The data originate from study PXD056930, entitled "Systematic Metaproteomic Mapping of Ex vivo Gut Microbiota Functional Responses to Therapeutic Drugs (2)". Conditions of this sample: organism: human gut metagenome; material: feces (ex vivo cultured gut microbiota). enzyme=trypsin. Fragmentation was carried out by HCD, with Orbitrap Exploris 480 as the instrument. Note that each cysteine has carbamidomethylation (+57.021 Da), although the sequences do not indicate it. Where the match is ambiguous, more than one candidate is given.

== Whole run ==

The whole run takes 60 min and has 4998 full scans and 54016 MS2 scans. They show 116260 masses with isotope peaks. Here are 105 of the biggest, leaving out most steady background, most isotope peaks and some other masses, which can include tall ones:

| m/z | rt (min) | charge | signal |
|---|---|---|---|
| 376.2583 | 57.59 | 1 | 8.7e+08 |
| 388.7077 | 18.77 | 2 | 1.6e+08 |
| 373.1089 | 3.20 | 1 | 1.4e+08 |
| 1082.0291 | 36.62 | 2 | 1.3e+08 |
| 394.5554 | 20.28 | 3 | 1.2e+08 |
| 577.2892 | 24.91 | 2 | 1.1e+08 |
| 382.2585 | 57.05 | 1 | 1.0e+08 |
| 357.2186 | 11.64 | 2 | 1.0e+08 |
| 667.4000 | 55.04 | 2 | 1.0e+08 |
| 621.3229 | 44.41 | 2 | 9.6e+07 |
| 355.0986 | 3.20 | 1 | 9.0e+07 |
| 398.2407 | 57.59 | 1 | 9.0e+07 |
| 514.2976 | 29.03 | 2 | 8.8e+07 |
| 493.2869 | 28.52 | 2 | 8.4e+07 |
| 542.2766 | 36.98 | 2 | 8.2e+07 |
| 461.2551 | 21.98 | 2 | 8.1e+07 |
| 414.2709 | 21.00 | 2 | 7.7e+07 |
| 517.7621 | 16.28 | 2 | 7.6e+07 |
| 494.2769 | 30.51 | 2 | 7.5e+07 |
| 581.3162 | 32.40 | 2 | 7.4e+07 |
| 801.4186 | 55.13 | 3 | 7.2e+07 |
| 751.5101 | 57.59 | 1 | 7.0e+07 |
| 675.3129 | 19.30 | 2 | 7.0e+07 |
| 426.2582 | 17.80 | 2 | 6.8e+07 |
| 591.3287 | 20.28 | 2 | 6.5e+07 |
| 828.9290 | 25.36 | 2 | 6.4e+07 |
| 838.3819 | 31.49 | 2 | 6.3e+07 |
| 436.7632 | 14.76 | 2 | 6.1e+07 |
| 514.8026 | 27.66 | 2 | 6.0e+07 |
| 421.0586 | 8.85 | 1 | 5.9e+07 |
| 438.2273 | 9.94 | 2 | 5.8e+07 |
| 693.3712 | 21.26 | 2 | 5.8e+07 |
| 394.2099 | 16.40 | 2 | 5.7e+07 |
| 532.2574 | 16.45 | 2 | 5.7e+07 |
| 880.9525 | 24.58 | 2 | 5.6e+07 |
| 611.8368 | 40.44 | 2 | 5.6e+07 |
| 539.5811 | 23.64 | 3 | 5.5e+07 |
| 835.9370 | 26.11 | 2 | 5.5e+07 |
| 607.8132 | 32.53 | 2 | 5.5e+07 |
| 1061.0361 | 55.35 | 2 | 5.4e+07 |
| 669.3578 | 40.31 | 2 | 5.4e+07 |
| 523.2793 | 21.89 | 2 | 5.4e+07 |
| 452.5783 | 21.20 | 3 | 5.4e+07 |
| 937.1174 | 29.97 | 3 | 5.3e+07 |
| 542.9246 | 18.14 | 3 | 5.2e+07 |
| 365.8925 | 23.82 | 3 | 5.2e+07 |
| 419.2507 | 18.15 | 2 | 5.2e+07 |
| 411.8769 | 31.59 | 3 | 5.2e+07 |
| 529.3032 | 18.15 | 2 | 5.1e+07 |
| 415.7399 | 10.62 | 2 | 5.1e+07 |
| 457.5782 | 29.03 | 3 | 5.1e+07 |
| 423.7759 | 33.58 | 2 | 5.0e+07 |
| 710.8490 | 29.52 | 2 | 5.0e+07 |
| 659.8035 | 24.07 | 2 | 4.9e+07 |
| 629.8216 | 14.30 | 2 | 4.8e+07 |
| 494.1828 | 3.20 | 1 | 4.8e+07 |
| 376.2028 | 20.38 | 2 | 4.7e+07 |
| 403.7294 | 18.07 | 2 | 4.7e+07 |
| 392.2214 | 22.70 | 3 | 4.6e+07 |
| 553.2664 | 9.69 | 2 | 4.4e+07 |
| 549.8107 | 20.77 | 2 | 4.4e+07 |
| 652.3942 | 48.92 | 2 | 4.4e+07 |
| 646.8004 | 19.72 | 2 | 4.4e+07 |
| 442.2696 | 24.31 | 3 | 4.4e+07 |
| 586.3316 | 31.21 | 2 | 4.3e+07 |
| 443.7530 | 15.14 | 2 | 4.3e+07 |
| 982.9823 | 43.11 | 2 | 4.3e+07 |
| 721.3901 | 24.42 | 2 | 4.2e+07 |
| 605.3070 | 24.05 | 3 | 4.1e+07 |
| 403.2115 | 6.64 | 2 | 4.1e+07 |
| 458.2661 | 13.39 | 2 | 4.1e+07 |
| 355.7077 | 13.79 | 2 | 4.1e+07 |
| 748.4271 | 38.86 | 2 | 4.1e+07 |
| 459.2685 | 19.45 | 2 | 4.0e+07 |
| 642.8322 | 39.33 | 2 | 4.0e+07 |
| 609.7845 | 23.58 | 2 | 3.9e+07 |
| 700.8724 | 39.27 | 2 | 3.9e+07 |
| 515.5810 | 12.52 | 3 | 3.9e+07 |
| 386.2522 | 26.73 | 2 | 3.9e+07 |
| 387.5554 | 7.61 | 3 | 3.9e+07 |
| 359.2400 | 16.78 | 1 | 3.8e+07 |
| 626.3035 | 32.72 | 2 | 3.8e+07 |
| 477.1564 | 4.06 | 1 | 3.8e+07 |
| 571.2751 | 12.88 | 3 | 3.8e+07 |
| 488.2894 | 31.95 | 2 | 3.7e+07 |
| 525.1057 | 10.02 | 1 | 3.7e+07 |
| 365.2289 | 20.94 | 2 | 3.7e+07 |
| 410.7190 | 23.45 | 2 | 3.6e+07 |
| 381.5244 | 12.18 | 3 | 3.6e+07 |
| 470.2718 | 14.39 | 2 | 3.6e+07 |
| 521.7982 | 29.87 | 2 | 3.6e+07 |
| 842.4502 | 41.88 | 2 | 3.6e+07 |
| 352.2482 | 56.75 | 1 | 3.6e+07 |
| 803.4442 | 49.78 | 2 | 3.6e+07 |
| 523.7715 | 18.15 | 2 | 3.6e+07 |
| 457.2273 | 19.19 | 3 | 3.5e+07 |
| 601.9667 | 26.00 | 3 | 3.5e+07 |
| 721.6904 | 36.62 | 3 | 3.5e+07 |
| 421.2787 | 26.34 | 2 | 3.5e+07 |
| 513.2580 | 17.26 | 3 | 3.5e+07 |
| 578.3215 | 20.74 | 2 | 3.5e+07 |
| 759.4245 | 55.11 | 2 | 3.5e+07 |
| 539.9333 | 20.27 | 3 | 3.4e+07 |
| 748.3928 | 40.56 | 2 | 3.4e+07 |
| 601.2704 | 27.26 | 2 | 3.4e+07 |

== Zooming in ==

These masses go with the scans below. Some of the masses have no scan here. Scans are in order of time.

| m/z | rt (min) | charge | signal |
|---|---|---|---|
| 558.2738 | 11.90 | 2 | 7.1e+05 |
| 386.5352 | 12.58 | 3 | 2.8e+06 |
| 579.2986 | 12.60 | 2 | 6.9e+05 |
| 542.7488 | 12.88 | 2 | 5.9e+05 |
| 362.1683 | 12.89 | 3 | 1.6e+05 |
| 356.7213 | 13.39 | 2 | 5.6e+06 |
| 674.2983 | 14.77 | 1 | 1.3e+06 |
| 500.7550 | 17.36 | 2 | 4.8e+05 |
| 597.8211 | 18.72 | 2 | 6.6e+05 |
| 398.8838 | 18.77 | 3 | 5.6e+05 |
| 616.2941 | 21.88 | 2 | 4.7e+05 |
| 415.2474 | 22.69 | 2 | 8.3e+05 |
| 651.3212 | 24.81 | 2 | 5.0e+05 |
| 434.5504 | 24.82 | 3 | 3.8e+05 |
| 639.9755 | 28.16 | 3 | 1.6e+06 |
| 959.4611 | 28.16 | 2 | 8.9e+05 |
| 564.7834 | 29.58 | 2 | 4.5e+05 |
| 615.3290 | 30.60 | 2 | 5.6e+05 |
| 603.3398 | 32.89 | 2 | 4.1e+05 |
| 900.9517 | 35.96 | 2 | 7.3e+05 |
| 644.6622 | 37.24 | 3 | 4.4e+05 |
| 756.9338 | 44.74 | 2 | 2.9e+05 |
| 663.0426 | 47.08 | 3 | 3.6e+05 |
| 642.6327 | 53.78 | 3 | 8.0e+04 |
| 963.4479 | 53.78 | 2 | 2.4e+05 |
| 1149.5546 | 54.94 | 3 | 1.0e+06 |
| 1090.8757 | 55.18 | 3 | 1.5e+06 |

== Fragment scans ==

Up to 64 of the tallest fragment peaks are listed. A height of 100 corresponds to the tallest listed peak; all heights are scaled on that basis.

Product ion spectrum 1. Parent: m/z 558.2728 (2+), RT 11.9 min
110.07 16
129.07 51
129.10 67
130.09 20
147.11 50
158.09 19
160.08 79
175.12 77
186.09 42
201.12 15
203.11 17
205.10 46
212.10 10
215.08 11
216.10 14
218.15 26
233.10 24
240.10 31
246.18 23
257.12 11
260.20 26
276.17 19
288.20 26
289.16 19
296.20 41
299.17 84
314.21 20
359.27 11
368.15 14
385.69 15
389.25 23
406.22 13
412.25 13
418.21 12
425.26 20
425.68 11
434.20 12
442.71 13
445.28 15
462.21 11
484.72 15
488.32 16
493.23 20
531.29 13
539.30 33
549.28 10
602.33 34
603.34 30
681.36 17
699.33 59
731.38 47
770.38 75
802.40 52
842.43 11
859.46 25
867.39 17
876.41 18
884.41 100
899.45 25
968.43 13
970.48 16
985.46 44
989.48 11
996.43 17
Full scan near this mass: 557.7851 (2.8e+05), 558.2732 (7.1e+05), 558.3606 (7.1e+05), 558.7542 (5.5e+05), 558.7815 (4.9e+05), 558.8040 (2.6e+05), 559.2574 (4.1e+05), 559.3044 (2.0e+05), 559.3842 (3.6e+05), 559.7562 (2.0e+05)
Peak labels: 175.12: y1; 289.16: y2; 418.21: y3; 531.29: y4; 602.33: y5; 802.40: y7; 129.07: b2; 186.09: b3; 368.15: b5-NH3; 158.09: a3; 257.12: int AGQ
Leading candidate: GAGQAEAIENR
Posterior probability: 99%
Also possible: n/a

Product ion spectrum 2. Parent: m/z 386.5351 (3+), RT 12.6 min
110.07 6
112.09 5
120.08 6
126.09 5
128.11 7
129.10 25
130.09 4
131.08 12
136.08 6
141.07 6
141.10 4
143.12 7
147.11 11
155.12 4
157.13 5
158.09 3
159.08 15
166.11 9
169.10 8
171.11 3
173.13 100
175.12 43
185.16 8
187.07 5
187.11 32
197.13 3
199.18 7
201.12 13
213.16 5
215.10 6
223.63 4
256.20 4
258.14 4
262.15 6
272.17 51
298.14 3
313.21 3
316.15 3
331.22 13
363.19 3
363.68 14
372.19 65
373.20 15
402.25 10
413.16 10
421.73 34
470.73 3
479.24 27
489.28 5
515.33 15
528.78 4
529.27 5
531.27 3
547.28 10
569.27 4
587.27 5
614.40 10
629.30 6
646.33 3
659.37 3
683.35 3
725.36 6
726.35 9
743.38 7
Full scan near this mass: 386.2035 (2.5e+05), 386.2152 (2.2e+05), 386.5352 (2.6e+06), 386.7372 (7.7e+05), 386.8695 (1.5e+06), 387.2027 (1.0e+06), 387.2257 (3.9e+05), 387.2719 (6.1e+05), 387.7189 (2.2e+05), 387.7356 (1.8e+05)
Peak labels: 175.12: y1; 331.22: y2; 166.11: y2^2+; 223.63: y3^2+; 646.33: y5; 743.38: y6; 372.19: y6^2+; 421.73: y7^2+; 479.24: y8^2+; 528.78: y9^2+; 201.12: b2; 316.15: b3; 158.09: y1-NH3; 313.21: y2-H2O; 629.30: y5-NH3; 725.36: y6-H2O; 726.35: y6-NH3; 363.19: y6-H2O^2+; 363.68: y6-NH3^2+; 470.73: y8-NH3^2+; 298.14: b3-H2O; 173.13: a2; 141.10: int PA-CO; 169.10: int PA; 187.11: int VD-CO; 197.13: int VP; 215.10: int VD; 413.16: int PAED; 569.27: int PAEDR; 112.09: imm. R-NH3
Leading candidate: TVDVPAEDRR
Posterior probability: 99%
Also possible: n/a

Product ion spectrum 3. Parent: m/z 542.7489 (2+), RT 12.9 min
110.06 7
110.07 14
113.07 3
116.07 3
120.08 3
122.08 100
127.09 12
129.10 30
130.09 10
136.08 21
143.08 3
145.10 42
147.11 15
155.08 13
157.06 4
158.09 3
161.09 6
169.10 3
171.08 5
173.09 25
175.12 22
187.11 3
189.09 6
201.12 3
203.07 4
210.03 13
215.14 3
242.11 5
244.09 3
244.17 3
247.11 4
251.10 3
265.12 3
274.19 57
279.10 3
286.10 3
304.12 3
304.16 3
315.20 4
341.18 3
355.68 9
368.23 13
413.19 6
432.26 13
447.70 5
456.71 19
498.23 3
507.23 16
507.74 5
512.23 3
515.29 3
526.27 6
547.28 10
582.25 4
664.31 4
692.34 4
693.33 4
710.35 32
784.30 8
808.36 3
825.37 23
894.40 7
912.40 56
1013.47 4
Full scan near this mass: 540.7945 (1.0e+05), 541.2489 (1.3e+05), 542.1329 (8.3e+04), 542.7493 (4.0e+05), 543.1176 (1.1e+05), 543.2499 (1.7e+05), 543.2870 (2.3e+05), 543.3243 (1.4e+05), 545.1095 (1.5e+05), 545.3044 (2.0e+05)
Peak labels: 147.11: y1; 432.26: y3; 547.28: y4; 710.35: y5; 355.68: y5^2+; 825.37: y6; 413.19: y6^2+; 912.40: y7; 456.71: y7^2+; 507.23: y8^2+; 173.09: b2; 129.10: y1-H2O; 130.09: y1-NH3; 692.34: y5-H2O; 894.40: y7-H2O; 447.70: y7-H2O^2+; 498.23: y8-H2O^2+; 155.08: b2-H2O; 242.11: b3-H2O; 145.10: a2; 161.09: int TS-CO; 171.08: int TS-H2O; 189.09: int TS; 203.07: int SD; 251.10: int DY-CO; 279.10: int DY; 286.10: int TSD-H2O; 304.12: int TSD; 136.08: imm. Y
Leading candidate: ATSDYDREK
Posterior probability: 99%
Also possible: n/a

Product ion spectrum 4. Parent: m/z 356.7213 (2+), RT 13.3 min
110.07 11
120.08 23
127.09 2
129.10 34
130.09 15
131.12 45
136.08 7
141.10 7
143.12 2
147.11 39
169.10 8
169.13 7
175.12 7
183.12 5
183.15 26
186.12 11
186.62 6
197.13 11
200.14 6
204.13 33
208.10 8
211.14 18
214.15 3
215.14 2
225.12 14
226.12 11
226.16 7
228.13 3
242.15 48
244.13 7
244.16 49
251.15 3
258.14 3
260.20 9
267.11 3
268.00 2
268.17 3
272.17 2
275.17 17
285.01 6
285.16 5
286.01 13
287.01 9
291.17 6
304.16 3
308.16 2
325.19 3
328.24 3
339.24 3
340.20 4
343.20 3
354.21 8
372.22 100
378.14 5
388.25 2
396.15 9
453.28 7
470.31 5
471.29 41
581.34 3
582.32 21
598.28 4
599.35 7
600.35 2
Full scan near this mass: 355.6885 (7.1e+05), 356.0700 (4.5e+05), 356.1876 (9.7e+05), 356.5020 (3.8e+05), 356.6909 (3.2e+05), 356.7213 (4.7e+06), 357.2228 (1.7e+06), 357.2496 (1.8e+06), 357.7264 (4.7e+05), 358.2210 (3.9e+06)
Peak labels: 147.11: y1; 204.13: y2; 275.17: y3; 372.22: y4; 186.62: y4^2+; 471.29: y5; 599.35: y6; 242.15: b2; 129.10: y1-H2O; 130.09: y1-NH3; 186.12: y2-H2O; 258.14: y3-NH3; 354.21: y4-H2O; 582.32: y6-NH3; 225.12: b2-NH3; 214.15: a2; 141.10: int PA-CO; 169.10: int PA; 169.13: int VP-CO; 197.13: int VP; 200.14: int QV-CO; 226.12: int PAG; 228.13: int QV; 268.17: int VPA; 325.19: int QVP
Leading candidate: LQVPAGK
Posterior probability: 99%
Also possible: n/a

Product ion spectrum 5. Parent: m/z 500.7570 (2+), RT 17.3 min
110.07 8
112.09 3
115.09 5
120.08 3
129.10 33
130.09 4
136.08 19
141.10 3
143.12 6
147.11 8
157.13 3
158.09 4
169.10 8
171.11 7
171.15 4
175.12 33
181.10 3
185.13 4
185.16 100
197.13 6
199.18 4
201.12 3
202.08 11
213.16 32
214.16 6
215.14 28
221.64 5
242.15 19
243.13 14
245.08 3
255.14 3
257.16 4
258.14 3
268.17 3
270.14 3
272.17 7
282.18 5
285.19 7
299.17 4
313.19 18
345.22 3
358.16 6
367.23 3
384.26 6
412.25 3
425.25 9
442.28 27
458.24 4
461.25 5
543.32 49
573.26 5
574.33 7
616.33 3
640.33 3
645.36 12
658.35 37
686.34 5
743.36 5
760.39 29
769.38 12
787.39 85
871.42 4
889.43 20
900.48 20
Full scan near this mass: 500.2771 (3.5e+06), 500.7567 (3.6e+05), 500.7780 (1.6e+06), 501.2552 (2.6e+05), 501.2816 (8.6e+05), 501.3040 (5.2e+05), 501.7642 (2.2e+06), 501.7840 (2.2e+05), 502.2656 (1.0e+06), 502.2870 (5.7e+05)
Peak labels: 175.12: y1; 272.17: y2; 458.24: y4; 573.26: y5; 686.34: y6; 202.08: b2; 158.09: y1-NH3; 255.14: y2-NH3; 112.09: imm. R-NH3
Leading candidate: SNILN(deam)GEPR
Posterior probability: 80%
Also possible: n/a

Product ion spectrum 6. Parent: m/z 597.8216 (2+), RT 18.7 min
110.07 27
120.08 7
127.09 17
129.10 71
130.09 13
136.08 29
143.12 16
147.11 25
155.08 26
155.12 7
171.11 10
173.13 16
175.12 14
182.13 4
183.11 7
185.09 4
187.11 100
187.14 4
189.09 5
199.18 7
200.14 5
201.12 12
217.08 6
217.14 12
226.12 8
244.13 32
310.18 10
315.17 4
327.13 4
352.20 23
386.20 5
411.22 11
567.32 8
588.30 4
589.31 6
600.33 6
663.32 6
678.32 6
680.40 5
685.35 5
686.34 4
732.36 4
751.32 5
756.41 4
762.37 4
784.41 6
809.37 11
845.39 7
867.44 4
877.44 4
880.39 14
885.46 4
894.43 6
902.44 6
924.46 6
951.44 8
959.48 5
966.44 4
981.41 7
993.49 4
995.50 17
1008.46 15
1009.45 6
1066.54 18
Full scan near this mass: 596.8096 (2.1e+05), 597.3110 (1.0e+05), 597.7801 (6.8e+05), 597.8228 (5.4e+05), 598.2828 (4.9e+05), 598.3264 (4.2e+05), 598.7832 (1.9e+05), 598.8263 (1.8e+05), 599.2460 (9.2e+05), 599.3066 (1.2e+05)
Peak labels: 147.11: y1; 310.18: y2; 411.22: y3; 567.32: y5; 680.40: y6; 924.46: y8; 995.50: y9; 1066.54: y10; 200.14: b2; 386.20: b4; 685.35: b7; 784.41: b8; 885.46: b9; 129.10: y1-H2O; 130.09: y1-NH3; 182.13: b2-H2O; 183.11: b2-NH3; 589.31: prec-NH3^2+; 136.08: imm. Y
Leading candidate: KAADELGVTYK
Posterior probability: 99%
Also possible: n/a

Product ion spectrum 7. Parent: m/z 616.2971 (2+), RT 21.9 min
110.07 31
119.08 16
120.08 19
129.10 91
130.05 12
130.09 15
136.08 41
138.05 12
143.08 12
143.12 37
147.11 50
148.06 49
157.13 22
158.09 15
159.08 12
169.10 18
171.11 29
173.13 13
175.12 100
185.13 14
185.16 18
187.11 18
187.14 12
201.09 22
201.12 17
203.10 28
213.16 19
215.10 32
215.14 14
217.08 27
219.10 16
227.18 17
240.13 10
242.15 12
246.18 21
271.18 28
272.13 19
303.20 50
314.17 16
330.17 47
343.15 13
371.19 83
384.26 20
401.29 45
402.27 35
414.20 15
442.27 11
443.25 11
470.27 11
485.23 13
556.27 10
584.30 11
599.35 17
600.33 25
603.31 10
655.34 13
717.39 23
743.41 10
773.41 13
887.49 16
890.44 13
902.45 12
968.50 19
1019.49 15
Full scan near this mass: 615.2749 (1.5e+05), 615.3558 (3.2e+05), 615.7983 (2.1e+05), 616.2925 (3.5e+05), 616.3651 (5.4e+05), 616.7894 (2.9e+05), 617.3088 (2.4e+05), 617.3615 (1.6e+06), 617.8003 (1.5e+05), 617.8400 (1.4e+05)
Peak labels: 148.06: y1; 219.10: y2; 171.11: b2; 242.15: b3; 584.30: b7; 655.34: b8; 130.05: y1-H2O; 201.09: y2-H2O; 143.12: a2
Leading candidate: VAAAEAAAAEASAE
Posterior probability: 90%
Also possible: n/a

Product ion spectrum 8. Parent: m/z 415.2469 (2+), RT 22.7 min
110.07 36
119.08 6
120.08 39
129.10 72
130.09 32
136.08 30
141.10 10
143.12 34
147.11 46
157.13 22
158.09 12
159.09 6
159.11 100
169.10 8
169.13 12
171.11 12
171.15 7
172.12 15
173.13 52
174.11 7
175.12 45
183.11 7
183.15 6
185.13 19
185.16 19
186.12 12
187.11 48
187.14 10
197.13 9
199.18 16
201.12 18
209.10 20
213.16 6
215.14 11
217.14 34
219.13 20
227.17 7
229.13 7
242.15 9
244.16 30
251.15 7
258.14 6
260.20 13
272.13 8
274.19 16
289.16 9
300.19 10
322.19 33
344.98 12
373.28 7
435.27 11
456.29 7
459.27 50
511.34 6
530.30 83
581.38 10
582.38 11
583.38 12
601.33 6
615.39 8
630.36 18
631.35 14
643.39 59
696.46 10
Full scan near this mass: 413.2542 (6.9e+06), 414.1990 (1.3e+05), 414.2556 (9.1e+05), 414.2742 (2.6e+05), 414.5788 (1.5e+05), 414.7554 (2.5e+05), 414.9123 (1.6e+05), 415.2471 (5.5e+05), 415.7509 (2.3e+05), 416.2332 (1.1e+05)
Peak labels: 175.12: y1; 289.16: y3; 459.27: y5; 530.30: y6; 643.39: y7; 187.11: b2; 300.19: b3; 158.09: y1-NH3; 272.13: y3-NH3; 169.10: b2-H2O; 159.11: a2; 242.15: int IAG
Leading candidate: SVIAGLGGR
Posterior probability: 80%
Also possible: n/a

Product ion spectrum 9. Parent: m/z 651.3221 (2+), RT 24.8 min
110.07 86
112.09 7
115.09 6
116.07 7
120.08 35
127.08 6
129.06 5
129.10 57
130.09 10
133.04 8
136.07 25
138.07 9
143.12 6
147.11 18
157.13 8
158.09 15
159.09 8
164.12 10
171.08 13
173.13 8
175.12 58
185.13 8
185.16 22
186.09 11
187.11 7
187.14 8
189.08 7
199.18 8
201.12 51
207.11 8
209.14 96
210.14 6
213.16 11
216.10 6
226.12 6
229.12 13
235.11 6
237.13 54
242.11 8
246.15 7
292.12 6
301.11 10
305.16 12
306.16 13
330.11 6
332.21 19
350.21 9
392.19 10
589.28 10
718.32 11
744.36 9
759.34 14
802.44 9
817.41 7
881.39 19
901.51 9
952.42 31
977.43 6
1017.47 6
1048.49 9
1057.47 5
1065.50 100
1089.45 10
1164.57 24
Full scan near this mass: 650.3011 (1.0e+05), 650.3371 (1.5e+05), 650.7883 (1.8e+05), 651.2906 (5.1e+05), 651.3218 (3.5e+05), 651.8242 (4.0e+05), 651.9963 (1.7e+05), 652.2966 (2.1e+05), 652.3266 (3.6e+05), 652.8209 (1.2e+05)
Peak labels: 175.12: y1; 589.28: y5; 718.32: y6; 881.39: y7; 952.42: y8; 1065.50: y9; 1164.57: y10; 237.13: b2; 350.21: b3; 158.09: y1-NH3; 332.21: b3-H2O; 209.14: a2; 157.13: int LA-CO; 185.13: int LA; 185.16: int VL-CO; 207.11: int AY-CO; 213.16: int VL; 235.11: int AY; 301.11: int ENG; 110.07: imm. H; 112.09: imm. R-NH3; 136.07: imm. Y; 159.09: imm. W; 210.14: a2 isotope
Leading candidate: HVLAYENGGWR
Posterior probability: 99%
Also possible: n/a

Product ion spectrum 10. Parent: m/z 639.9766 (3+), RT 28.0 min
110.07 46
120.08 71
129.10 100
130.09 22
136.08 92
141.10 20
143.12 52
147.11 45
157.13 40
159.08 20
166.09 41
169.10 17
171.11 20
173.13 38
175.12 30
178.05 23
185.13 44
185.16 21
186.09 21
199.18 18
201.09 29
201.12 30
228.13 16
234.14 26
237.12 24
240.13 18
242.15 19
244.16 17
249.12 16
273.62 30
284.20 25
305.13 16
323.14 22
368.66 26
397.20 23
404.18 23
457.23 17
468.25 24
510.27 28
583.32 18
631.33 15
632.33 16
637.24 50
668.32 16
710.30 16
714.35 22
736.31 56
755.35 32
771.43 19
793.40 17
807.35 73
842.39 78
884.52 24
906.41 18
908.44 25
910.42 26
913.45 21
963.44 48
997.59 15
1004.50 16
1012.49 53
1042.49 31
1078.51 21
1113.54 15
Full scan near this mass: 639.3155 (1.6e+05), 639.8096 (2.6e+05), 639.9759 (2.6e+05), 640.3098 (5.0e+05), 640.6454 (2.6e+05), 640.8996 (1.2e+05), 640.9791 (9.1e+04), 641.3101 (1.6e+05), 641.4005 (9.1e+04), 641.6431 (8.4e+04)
Peak labels: 147.11: y1; 234.14: y2; 397.20: y3; 468.25: y4; 668.32: y6; 755.35: y7; 842.39: y8; 1012.49: y10; 323.14: b3; 637.24: b6; 736.31: b7; 368.66: b7^2+; 807.35: b8; 404.18: b8^2+; 906.41: b9; 963.44: b10; 129.10: y1-H2O; 130.09: y1-NH3; 632.33: y13-H2O^2+; 305.13: b3-H2O; 143.12: int VA-CO; 159.08: int SA; 171.11: int VA; 173.13: int IS-CO; 186.09: int AN; 201.09: int AE; 201.12: int IS; 228.13: int GVA; 110.07: imm. H; 136.08: imm. Y
Leading candidate: HANPCGVAVGISSAEAYSK
Posterior probability: 99%
Also possible: n/a
Probable second peptide in the scan: ALVIIDKVANPK (2+, m/z 640.90): 185.13: b2; 244.16: y2; 284.20: b3; 771.43: y7; 884.52: y8; 997.59: y9

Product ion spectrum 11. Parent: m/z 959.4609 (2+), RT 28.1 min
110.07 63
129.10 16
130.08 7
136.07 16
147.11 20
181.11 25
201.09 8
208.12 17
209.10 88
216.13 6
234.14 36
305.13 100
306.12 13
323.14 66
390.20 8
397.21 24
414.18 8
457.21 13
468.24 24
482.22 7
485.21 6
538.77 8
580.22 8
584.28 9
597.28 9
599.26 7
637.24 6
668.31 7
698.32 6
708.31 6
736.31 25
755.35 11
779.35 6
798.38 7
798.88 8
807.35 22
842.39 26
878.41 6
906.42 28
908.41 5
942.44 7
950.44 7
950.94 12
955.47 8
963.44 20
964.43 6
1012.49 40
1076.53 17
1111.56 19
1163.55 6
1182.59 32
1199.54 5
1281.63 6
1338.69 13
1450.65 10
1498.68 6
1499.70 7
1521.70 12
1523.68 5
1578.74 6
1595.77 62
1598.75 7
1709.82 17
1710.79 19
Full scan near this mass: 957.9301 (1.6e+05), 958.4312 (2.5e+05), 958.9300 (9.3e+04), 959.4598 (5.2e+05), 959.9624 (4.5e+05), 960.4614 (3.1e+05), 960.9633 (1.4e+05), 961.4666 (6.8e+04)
The same neutral mass as scan 10, in a different charge state and at about the same time. The peaks in common include that scan's b10, y1, y2, y3, y4, y7, y8 and y10.
Peak labels: 147.11: y1; 234.14: y2; 397.21: y3; 468.24: y4; 597.28: y5; 755.35: y7; 842.39: y8; 955.47: y9; 1012.49: y10; 1111.56: y11; 1182.59: y12; 1338.69: y14; 1595.77: y16; 798.38: y16^2+; 1709.82: y17; 209.10: b2; 323.14: b3; 580.22: b5; 637.24: b6; 736.31: b7; 807.35: b8; 906.42: b9; 963.44: b10; 482.22: b10^2+; 1076.53: b11; 538.77: b11^2+; 1163.55: b12; 1450.65: b15; 1521.70: b16; 129.10: y1-H2O; 130.08: y1-NH3; 216.13: y2-H2O; 1578.74: y16-NH3; 305.13: b3-H2O; 181.11: a2; 950.44: prec-H2O^2+; 950.94: prec-NH3^2+; 201.09: int AE; 414.18: int PCGV; 584.28: int PCGVAV; 110.07: imm. H; 136.07: imm. Y; 798.88: y16^2+ isotope
Leading candidate: HANPCGVAVGISSAEAYSK
Posterior probability: 99%
Also possible: n/a

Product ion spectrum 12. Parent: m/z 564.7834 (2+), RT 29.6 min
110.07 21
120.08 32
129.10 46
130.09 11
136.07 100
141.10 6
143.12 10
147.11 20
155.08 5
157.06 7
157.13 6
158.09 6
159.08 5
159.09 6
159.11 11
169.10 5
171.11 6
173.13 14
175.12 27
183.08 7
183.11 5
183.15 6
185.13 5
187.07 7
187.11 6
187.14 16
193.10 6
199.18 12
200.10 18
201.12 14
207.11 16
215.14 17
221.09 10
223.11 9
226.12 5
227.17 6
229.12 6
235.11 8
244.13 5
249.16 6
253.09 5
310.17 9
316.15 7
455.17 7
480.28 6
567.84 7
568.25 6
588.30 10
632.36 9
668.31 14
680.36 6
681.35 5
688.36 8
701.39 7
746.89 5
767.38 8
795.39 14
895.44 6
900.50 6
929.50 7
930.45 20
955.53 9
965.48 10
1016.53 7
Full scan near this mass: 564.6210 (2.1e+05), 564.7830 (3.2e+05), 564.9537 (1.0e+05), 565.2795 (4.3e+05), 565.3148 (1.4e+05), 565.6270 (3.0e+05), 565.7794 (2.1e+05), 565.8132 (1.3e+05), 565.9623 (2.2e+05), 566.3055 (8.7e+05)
Peak labels: 147.11: y1; 310.17: y2; 480.28: y4; 680.36: y6; 795.39: y7; 965.48: y9; 221.09: b2; 129.10: y1-H2O; 130.09: y1-NH3; 193.10: a2; 136.07: imm. Y
Leading candidate: YGLDAEGIYK
Posterior probability: 99%
Also possible: n/a

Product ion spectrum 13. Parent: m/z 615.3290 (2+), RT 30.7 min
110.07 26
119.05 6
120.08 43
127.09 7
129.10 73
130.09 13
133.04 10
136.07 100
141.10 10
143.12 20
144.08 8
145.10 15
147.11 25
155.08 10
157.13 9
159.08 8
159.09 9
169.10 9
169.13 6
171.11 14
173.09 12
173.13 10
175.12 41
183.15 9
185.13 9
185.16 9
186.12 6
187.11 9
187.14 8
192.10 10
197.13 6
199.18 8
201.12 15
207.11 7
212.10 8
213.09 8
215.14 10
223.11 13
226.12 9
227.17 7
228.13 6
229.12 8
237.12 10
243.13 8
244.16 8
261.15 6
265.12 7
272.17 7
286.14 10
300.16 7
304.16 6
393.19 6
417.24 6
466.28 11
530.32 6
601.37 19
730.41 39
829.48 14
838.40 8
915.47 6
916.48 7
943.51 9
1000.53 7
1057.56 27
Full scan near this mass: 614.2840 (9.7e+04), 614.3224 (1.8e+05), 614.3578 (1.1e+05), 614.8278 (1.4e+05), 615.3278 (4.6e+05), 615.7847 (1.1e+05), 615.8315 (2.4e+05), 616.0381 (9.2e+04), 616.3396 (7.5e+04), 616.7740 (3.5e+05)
Peak labels: 175.12: y1; 304.16: y2; 417.24: y3; 530.32: y4; 601.37: y5; 730.41: y6; 829.48: y7; 943.51: y8; 1000.53: y9; 1057.56: y10; 173.09: b2; 155.08: b2-H2O; 212.10: b3-H2O; 145.10: a2
Leading candidate: ATGGNVEALIER
Posterior probability: 99%
Also possible: n/a

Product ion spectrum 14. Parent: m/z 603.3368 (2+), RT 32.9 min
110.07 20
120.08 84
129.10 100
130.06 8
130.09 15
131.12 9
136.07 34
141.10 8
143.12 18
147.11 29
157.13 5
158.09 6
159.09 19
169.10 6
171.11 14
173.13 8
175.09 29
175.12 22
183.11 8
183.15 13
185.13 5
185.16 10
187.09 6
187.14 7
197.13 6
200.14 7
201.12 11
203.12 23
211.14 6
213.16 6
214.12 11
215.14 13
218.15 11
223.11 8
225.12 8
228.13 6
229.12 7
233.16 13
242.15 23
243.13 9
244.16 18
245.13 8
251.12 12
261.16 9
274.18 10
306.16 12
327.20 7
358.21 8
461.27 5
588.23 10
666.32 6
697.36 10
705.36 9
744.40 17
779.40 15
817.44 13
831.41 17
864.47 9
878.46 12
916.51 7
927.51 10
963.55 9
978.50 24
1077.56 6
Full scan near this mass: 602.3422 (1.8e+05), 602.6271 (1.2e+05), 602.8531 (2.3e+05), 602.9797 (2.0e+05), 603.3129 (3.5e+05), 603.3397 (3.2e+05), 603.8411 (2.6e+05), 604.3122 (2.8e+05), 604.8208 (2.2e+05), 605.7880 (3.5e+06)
Peak labels: 147.11: y1; 461.27: y4; 744.40: y6; 978.50: y8; 1077.56: y9; 129.10: y1-H2O; 130.09: y1-NH3; 211.14: b2-NH3; 358.21: b3-NH3; 120.08: imm. F; 159.09: imm. W
Leading candidate: KVFSPWSNLK
Posterior probability: 99%
Also possible: n/a

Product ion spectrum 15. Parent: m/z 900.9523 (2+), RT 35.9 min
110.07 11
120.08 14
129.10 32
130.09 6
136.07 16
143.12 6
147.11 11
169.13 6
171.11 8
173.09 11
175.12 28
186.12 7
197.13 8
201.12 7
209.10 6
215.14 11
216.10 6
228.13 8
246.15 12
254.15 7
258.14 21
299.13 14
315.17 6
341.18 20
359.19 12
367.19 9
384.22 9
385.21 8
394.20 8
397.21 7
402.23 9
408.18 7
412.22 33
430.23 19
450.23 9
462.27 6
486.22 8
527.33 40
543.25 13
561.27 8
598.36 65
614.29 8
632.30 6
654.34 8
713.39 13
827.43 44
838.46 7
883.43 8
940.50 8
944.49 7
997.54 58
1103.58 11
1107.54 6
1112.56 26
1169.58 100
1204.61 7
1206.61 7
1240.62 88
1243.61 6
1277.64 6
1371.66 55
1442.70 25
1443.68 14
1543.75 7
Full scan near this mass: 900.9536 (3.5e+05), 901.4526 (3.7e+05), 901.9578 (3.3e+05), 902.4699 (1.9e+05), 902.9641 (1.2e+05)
Peak labels: 175.12: y1; 246.15: y2; 527.33: y5; 598.36: y6; 713.39: y7; 827.43: y8; 940.50: y9; 997.54: y10; 1112.56: y11; 1169.58: y12; 1240.62: y13; 1371.66: y14; 1442.70: y15; 1543.75: y16; 258.14: b3; 359.19: b4; 430.23: b5; 561.27: b6; 632.30: b7; 341.18: b4-H2O; 412.22: b5-H2O; 543.25: b6-H2O; 614.29: b7-H2O; 402.23: a5; 143.12: int GL-CO; 171.11: int GL; 173.09: int TA; 197.13: int LT-H2O; 215.14: int LT; 228.13: int IN
Leading candidate: SGLTAMAGDGINDAPALAR
Posterior probability: 99%
Also possible: n/a

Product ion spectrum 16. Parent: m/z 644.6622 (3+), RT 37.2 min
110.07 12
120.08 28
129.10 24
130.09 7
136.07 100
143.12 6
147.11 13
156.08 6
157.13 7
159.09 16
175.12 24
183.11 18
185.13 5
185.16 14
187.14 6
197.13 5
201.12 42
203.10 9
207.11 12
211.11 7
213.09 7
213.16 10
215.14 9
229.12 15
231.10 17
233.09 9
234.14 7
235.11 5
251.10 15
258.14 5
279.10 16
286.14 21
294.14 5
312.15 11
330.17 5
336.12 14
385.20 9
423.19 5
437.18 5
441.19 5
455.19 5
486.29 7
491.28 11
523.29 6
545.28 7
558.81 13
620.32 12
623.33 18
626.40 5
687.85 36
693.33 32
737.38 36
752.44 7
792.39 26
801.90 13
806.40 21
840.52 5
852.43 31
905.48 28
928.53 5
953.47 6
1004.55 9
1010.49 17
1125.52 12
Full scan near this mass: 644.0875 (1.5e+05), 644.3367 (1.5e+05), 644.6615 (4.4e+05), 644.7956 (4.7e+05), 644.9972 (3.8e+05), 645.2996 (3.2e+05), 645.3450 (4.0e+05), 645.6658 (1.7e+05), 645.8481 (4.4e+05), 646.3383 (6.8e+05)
Peak labels: 175.12: y1; 523.29: y8^2+; 558.81: y9^2+; 623.33: y10^2+; 687.85: y11^2+; 737.38: y12^2+; 801.90: y13^2+; 852.43: y14^2+; 229.12: b2; 330.17: b3; 752.44: y6-NH3; 211.11: b2-H2O; 312.15: b3-H2O; 806.40: b14-NH3^2+; 201.12: a2; 120.08: imm. F
Leading candidate: EVTEVEEAFEPVRIER
Posterior probability: 99%
Also possible: n/a

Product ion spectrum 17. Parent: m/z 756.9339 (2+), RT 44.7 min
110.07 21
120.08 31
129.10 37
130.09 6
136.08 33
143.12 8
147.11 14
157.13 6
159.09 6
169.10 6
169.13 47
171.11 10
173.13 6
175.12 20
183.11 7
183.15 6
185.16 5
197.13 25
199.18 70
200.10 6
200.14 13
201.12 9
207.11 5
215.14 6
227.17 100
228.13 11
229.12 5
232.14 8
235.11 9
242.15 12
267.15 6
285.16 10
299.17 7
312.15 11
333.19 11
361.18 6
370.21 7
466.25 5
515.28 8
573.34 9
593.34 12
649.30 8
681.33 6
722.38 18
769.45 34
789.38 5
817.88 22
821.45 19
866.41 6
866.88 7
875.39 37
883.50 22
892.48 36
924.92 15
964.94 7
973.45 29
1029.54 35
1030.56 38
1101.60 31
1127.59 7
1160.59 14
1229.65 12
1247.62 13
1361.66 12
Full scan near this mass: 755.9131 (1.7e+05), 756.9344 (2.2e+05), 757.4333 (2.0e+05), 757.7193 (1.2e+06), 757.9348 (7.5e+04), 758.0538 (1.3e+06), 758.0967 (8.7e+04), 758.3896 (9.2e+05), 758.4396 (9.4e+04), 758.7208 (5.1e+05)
Peak labels: 175.12: y1; 232.14: y2; 361.18: y3; 573.34: y5; 769.45: y7; 883.50: y8; 1030.56: y9; 1101.60: y10; 1229.65: y11; 171.11: b2; 143.12: a2; 299.17: int GIQ; 370.21: int GIQA; 120.08: imm. F
Leading candidate: LGIQAFNPVLVEGR
Posterior probability: 99%
Also possible: n/a
Probable second peptide in the scan: ILVPVDGSENSMHAVEFIASR (3+, m/z 757.72): 227.17: b2; 333.19: y3; 593.34: y5; 722.38: y6; 821.45: y7; 892.48: y8; 1029.54: y9; 1160.59: y10; 1247.62: y11; 1361.66: y12

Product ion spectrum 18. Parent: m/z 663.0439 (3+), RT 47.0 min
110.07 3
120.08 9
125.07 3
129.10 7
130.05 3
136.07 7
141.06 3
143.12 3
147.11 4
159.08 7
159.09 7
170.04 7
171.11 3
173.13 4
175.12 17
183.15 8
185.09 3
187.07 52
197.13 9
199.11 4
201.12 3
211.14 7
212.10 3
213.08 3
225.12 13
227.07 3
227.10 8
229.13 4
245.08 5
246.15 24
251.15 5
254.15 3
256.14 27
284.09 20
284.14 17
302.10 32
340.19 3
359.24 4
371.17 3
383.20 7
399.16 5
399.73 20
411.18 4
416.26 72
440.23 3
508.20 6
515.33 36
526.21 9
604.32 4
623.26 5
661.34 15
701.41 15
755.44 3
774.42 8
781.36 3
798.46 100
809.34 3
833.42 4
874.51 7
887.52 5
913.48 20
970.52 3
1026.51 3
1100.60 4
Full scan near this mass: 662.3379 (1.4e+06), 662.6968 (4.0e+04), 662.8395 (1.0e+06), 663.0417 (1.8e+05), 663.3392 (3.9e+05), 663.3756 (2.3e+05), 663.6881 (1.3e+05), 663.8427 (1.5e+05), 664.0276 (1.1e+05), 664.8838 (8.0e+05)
Peak labels: 175.12: y1; 604.32: y5; 661.34: y6; 774.42: y7; 251.15: b2; 874.51: b8; 1100.60: b10; 110.07: imm. H
Leading candidate: LHPIVSINPELIGGVCIR
Posterior probability: 90%
Also possible: n/a

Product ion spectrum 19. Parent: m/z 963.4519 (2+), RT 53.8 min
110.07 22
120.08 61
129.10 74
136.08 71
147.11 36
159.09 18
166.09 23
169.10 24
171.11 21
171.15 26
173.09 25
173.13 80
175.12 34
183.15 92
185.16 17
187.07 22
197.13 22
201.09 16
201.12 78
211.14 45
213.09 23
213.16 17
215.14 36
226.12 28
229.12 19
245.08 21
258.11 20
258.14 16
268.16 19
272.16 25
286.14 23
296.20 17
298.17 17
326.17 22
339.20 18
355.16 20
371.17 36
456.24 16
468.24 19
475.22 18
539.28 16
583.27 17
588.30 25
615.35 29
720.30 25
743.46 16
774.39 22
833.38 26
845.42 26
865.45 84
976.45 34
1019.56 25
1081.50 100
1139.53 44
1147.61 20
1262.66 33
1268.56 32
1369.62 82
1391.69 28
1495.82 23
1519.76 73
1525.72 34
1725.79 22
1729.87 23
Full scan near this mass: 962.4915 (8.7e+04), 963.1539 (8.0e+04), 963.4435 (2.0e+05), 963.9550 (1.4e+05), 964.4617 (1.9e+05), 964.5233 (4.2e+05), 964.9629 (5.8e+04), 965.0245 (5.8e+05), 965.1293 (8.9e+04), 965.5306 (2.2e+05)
Peak labels: 588.30: y5; 774.39: y6; 845.42: y7; 976.45: y8; 1139.53: y9; 1268.56: y10; 1369.62: y11; 1525.72: y13; 1725.79: y15; 201.12: b2; 272.16: b3; 1081.50: b10; 187.07: y2-H2O; 539.28: b6-H2O; 173.13: a2; 258.11: int AEG; 258.14: int GVT; 286.14: int EGV; 136.08: imm. Y; 159.09: imm. W
Leading candidate: TVAEGVTEYMAWLNRDA
Posterior probability: 99%
Also possible: n/a

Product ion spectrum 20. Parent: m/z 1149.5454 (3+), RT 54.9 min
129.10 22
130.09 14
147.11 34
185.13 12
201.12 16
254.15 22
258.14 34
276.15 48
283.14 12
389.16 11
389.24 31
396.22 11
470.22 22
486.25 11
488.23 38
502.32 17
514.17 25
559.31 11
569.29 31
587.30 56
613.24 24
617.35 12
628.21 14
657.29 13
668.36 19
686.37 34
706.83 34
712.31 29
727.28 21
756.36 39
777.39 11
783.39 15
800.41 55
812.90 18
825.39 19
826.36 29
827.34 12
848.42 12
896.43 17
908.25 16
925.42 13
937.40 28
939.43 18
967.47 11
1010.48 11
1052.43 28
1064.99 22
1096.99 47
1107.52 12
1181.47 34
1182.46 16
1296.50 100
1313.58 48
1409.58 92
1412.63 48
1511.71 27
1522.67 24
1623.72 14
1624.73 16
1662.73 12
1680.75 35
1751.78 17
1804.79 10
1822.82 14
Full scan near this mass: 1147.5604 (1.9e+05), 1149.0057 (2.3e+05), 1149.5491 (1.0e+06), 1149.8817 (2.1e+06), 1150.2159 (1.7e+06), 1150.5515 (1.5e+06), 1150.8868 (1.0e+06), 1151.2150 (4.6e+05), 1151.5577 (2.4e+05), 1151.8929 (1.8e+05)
Peak labels: 147.11: y1; 276.15: y2; 389.24: y3; 502.32: y4; 617.35: y5; 937.40: y7; 1052.43: y8; 1181.47: y9; 1296.50: y10; 1409.58: y11; 1522.67: y12; 1623.72: y13; 1680.75: y14; 1751.78: y15; 1822.82: y16; 201.12: b2; 488.23: b5; 587.30: b6; 686.37: b7; 800.41: b8; 1313.58: b13; 1412.63: b14; 1511.71: b15; 129.10: y1-H2O; 130.09: y1-NH3; 258.14: y2-H2O; 1662.73: y14-H2O; 1804.79: y16-H2O; 254.15: b3-H2O; 470.22: b5-H2O; 569.29: b6-H2O; 668.36: b7-H2O; 783.39: b8-NH3; 559.31: a6; 185.13: int IA; 514.17: int PDDGE; 613.24: int PDDGEV; 1624.73: y13 isotope
Leading candidate: VTATDVVNPDDGEVVIAAGTLIDEDCCDLIEK
Posterior probability: 99%
Also possible: n/a

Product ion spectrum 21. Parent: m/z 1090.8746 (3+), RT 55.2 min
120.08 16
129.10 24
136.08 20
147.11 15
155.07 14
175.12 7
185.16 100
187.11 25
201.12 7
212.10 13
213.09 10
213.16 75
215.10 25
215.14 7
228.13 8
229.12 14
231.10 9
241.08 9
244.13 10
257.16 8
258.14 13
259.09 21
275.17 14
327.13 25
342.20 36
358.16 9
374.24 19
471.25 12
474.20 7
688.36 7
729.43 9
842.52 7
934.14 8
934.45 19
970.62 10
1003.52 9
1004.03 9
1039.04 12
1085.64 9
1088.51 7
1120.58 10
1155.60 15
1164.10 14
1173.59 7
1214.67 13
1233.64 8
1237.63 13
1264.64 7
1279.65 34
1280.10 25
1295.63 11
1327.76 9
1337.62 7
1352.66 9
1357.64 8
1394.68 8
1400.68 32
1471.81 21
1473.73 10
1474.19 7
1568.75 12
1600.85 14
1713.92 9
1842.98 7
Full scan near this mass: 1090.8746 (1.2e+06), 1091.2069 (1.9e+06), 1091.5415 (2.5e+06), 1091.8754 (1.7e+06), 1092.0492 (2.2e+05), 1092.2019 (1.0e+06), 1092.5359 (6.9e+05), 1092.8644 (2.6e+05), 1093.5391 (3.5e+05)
Peak labels: 147.11: y1; 275.17: y2; 374.24: y3; 729.43: y6; 842.52: y7; 970.62: y8; 1085.64: y9; 1214.67: y10; 1327.76: y11; 1471.81: y13; 1600.85: y14; 1713.92: y15; 1842.98: y16; 1003.52: y17^2+; 1039.04: y18^2+; 1120.58: y19^2+; 1164.10: y20^2+; 1237.63: y21^2+; 1400.68: y24^2+; 213.16: b2; 342.20: b3; 471.25: b4; 129.10: y1-H2O; 257.16: y2-H2O; 258.14: y2-NH3; 185.16: a2; 201.12: int SI; 212.10: int PN; 228.13: int LN; 229.12: int VE; 231.10: int EE-CO; 241.08: int EE-H2O; 244.13: int DK; 259.09: int EE; 327.13: int PND; 358.16: int VEE; 474.20: int PNDF; 120.08: imm. F; 136.08: imm. Y
Leading candidate: LVEEPNDFSYAYELEGSIEDKLNQIVQK
Posterior probability: 99%
Also possible: n/a

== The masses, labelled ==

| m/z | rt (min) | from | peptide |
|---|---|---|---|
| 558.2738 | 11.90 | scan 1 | GAGQAEAIENR |
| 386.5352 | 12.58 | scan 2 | TVDVPAEDRR |
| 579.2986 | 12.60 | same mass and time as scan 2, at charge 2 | TVDVPAEDRR |
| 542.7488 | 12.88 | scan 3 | ATSDYDREK |
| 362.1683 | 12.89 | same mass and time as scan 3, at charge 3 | ATSDYDREK |
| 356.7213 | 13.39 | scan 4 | LQVPAGK |
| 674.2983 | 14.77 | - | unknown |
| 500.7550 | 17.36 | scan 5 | SNILN(deam)GEPR (uncertain) |
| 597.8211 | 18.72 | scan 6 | KAADELGVTYK |
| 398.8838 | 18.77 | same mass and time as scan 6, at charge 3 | KAADELGVTYK |
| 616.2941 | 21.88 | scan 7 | VAAAEAAAAEASAE |
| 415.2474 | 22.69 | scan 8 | SVIAGLGGR (uncertain) |
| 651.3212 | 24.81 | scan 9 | HVLAYENGGWR |
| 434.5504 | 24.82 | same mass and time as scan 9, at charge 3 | HVLAYENGGWR |
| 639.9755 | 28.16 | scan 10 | HANPCGVAVGISSAEAYSK |
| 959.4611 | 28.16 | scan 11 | HANPCGVAVGISSAEAYSK |
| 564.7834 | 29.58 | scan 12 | YGLDAEGIYK |
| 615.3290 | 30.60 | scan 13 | ATGGNVEALIER |
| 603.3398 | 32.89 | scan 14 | KVFSPWSNLK |
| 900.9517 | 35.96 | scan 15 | SGLTAMAGDGINDAPALAR |
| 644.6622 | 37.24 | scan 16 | EVTEVEEAFEPVRIER |
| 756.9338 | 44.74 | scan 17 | LGIQAFNPVLVEGR |
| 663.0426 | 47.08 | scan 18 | LHPIVSINPELIGGVCIR |
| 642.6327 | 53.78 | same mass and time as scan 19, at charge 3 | TVAEGVTEYMAWLNRDA |
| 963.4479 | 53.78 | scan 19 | TVAEGVTEYMAWLNRDA |
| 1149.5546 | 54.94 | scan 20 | VTATDVVNPDDGEVVIAAGTLIDEDCCDLIEK |
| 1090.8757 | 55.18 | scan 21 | LVEEPNDFSYAYELEGSIEDKLNQIVQK |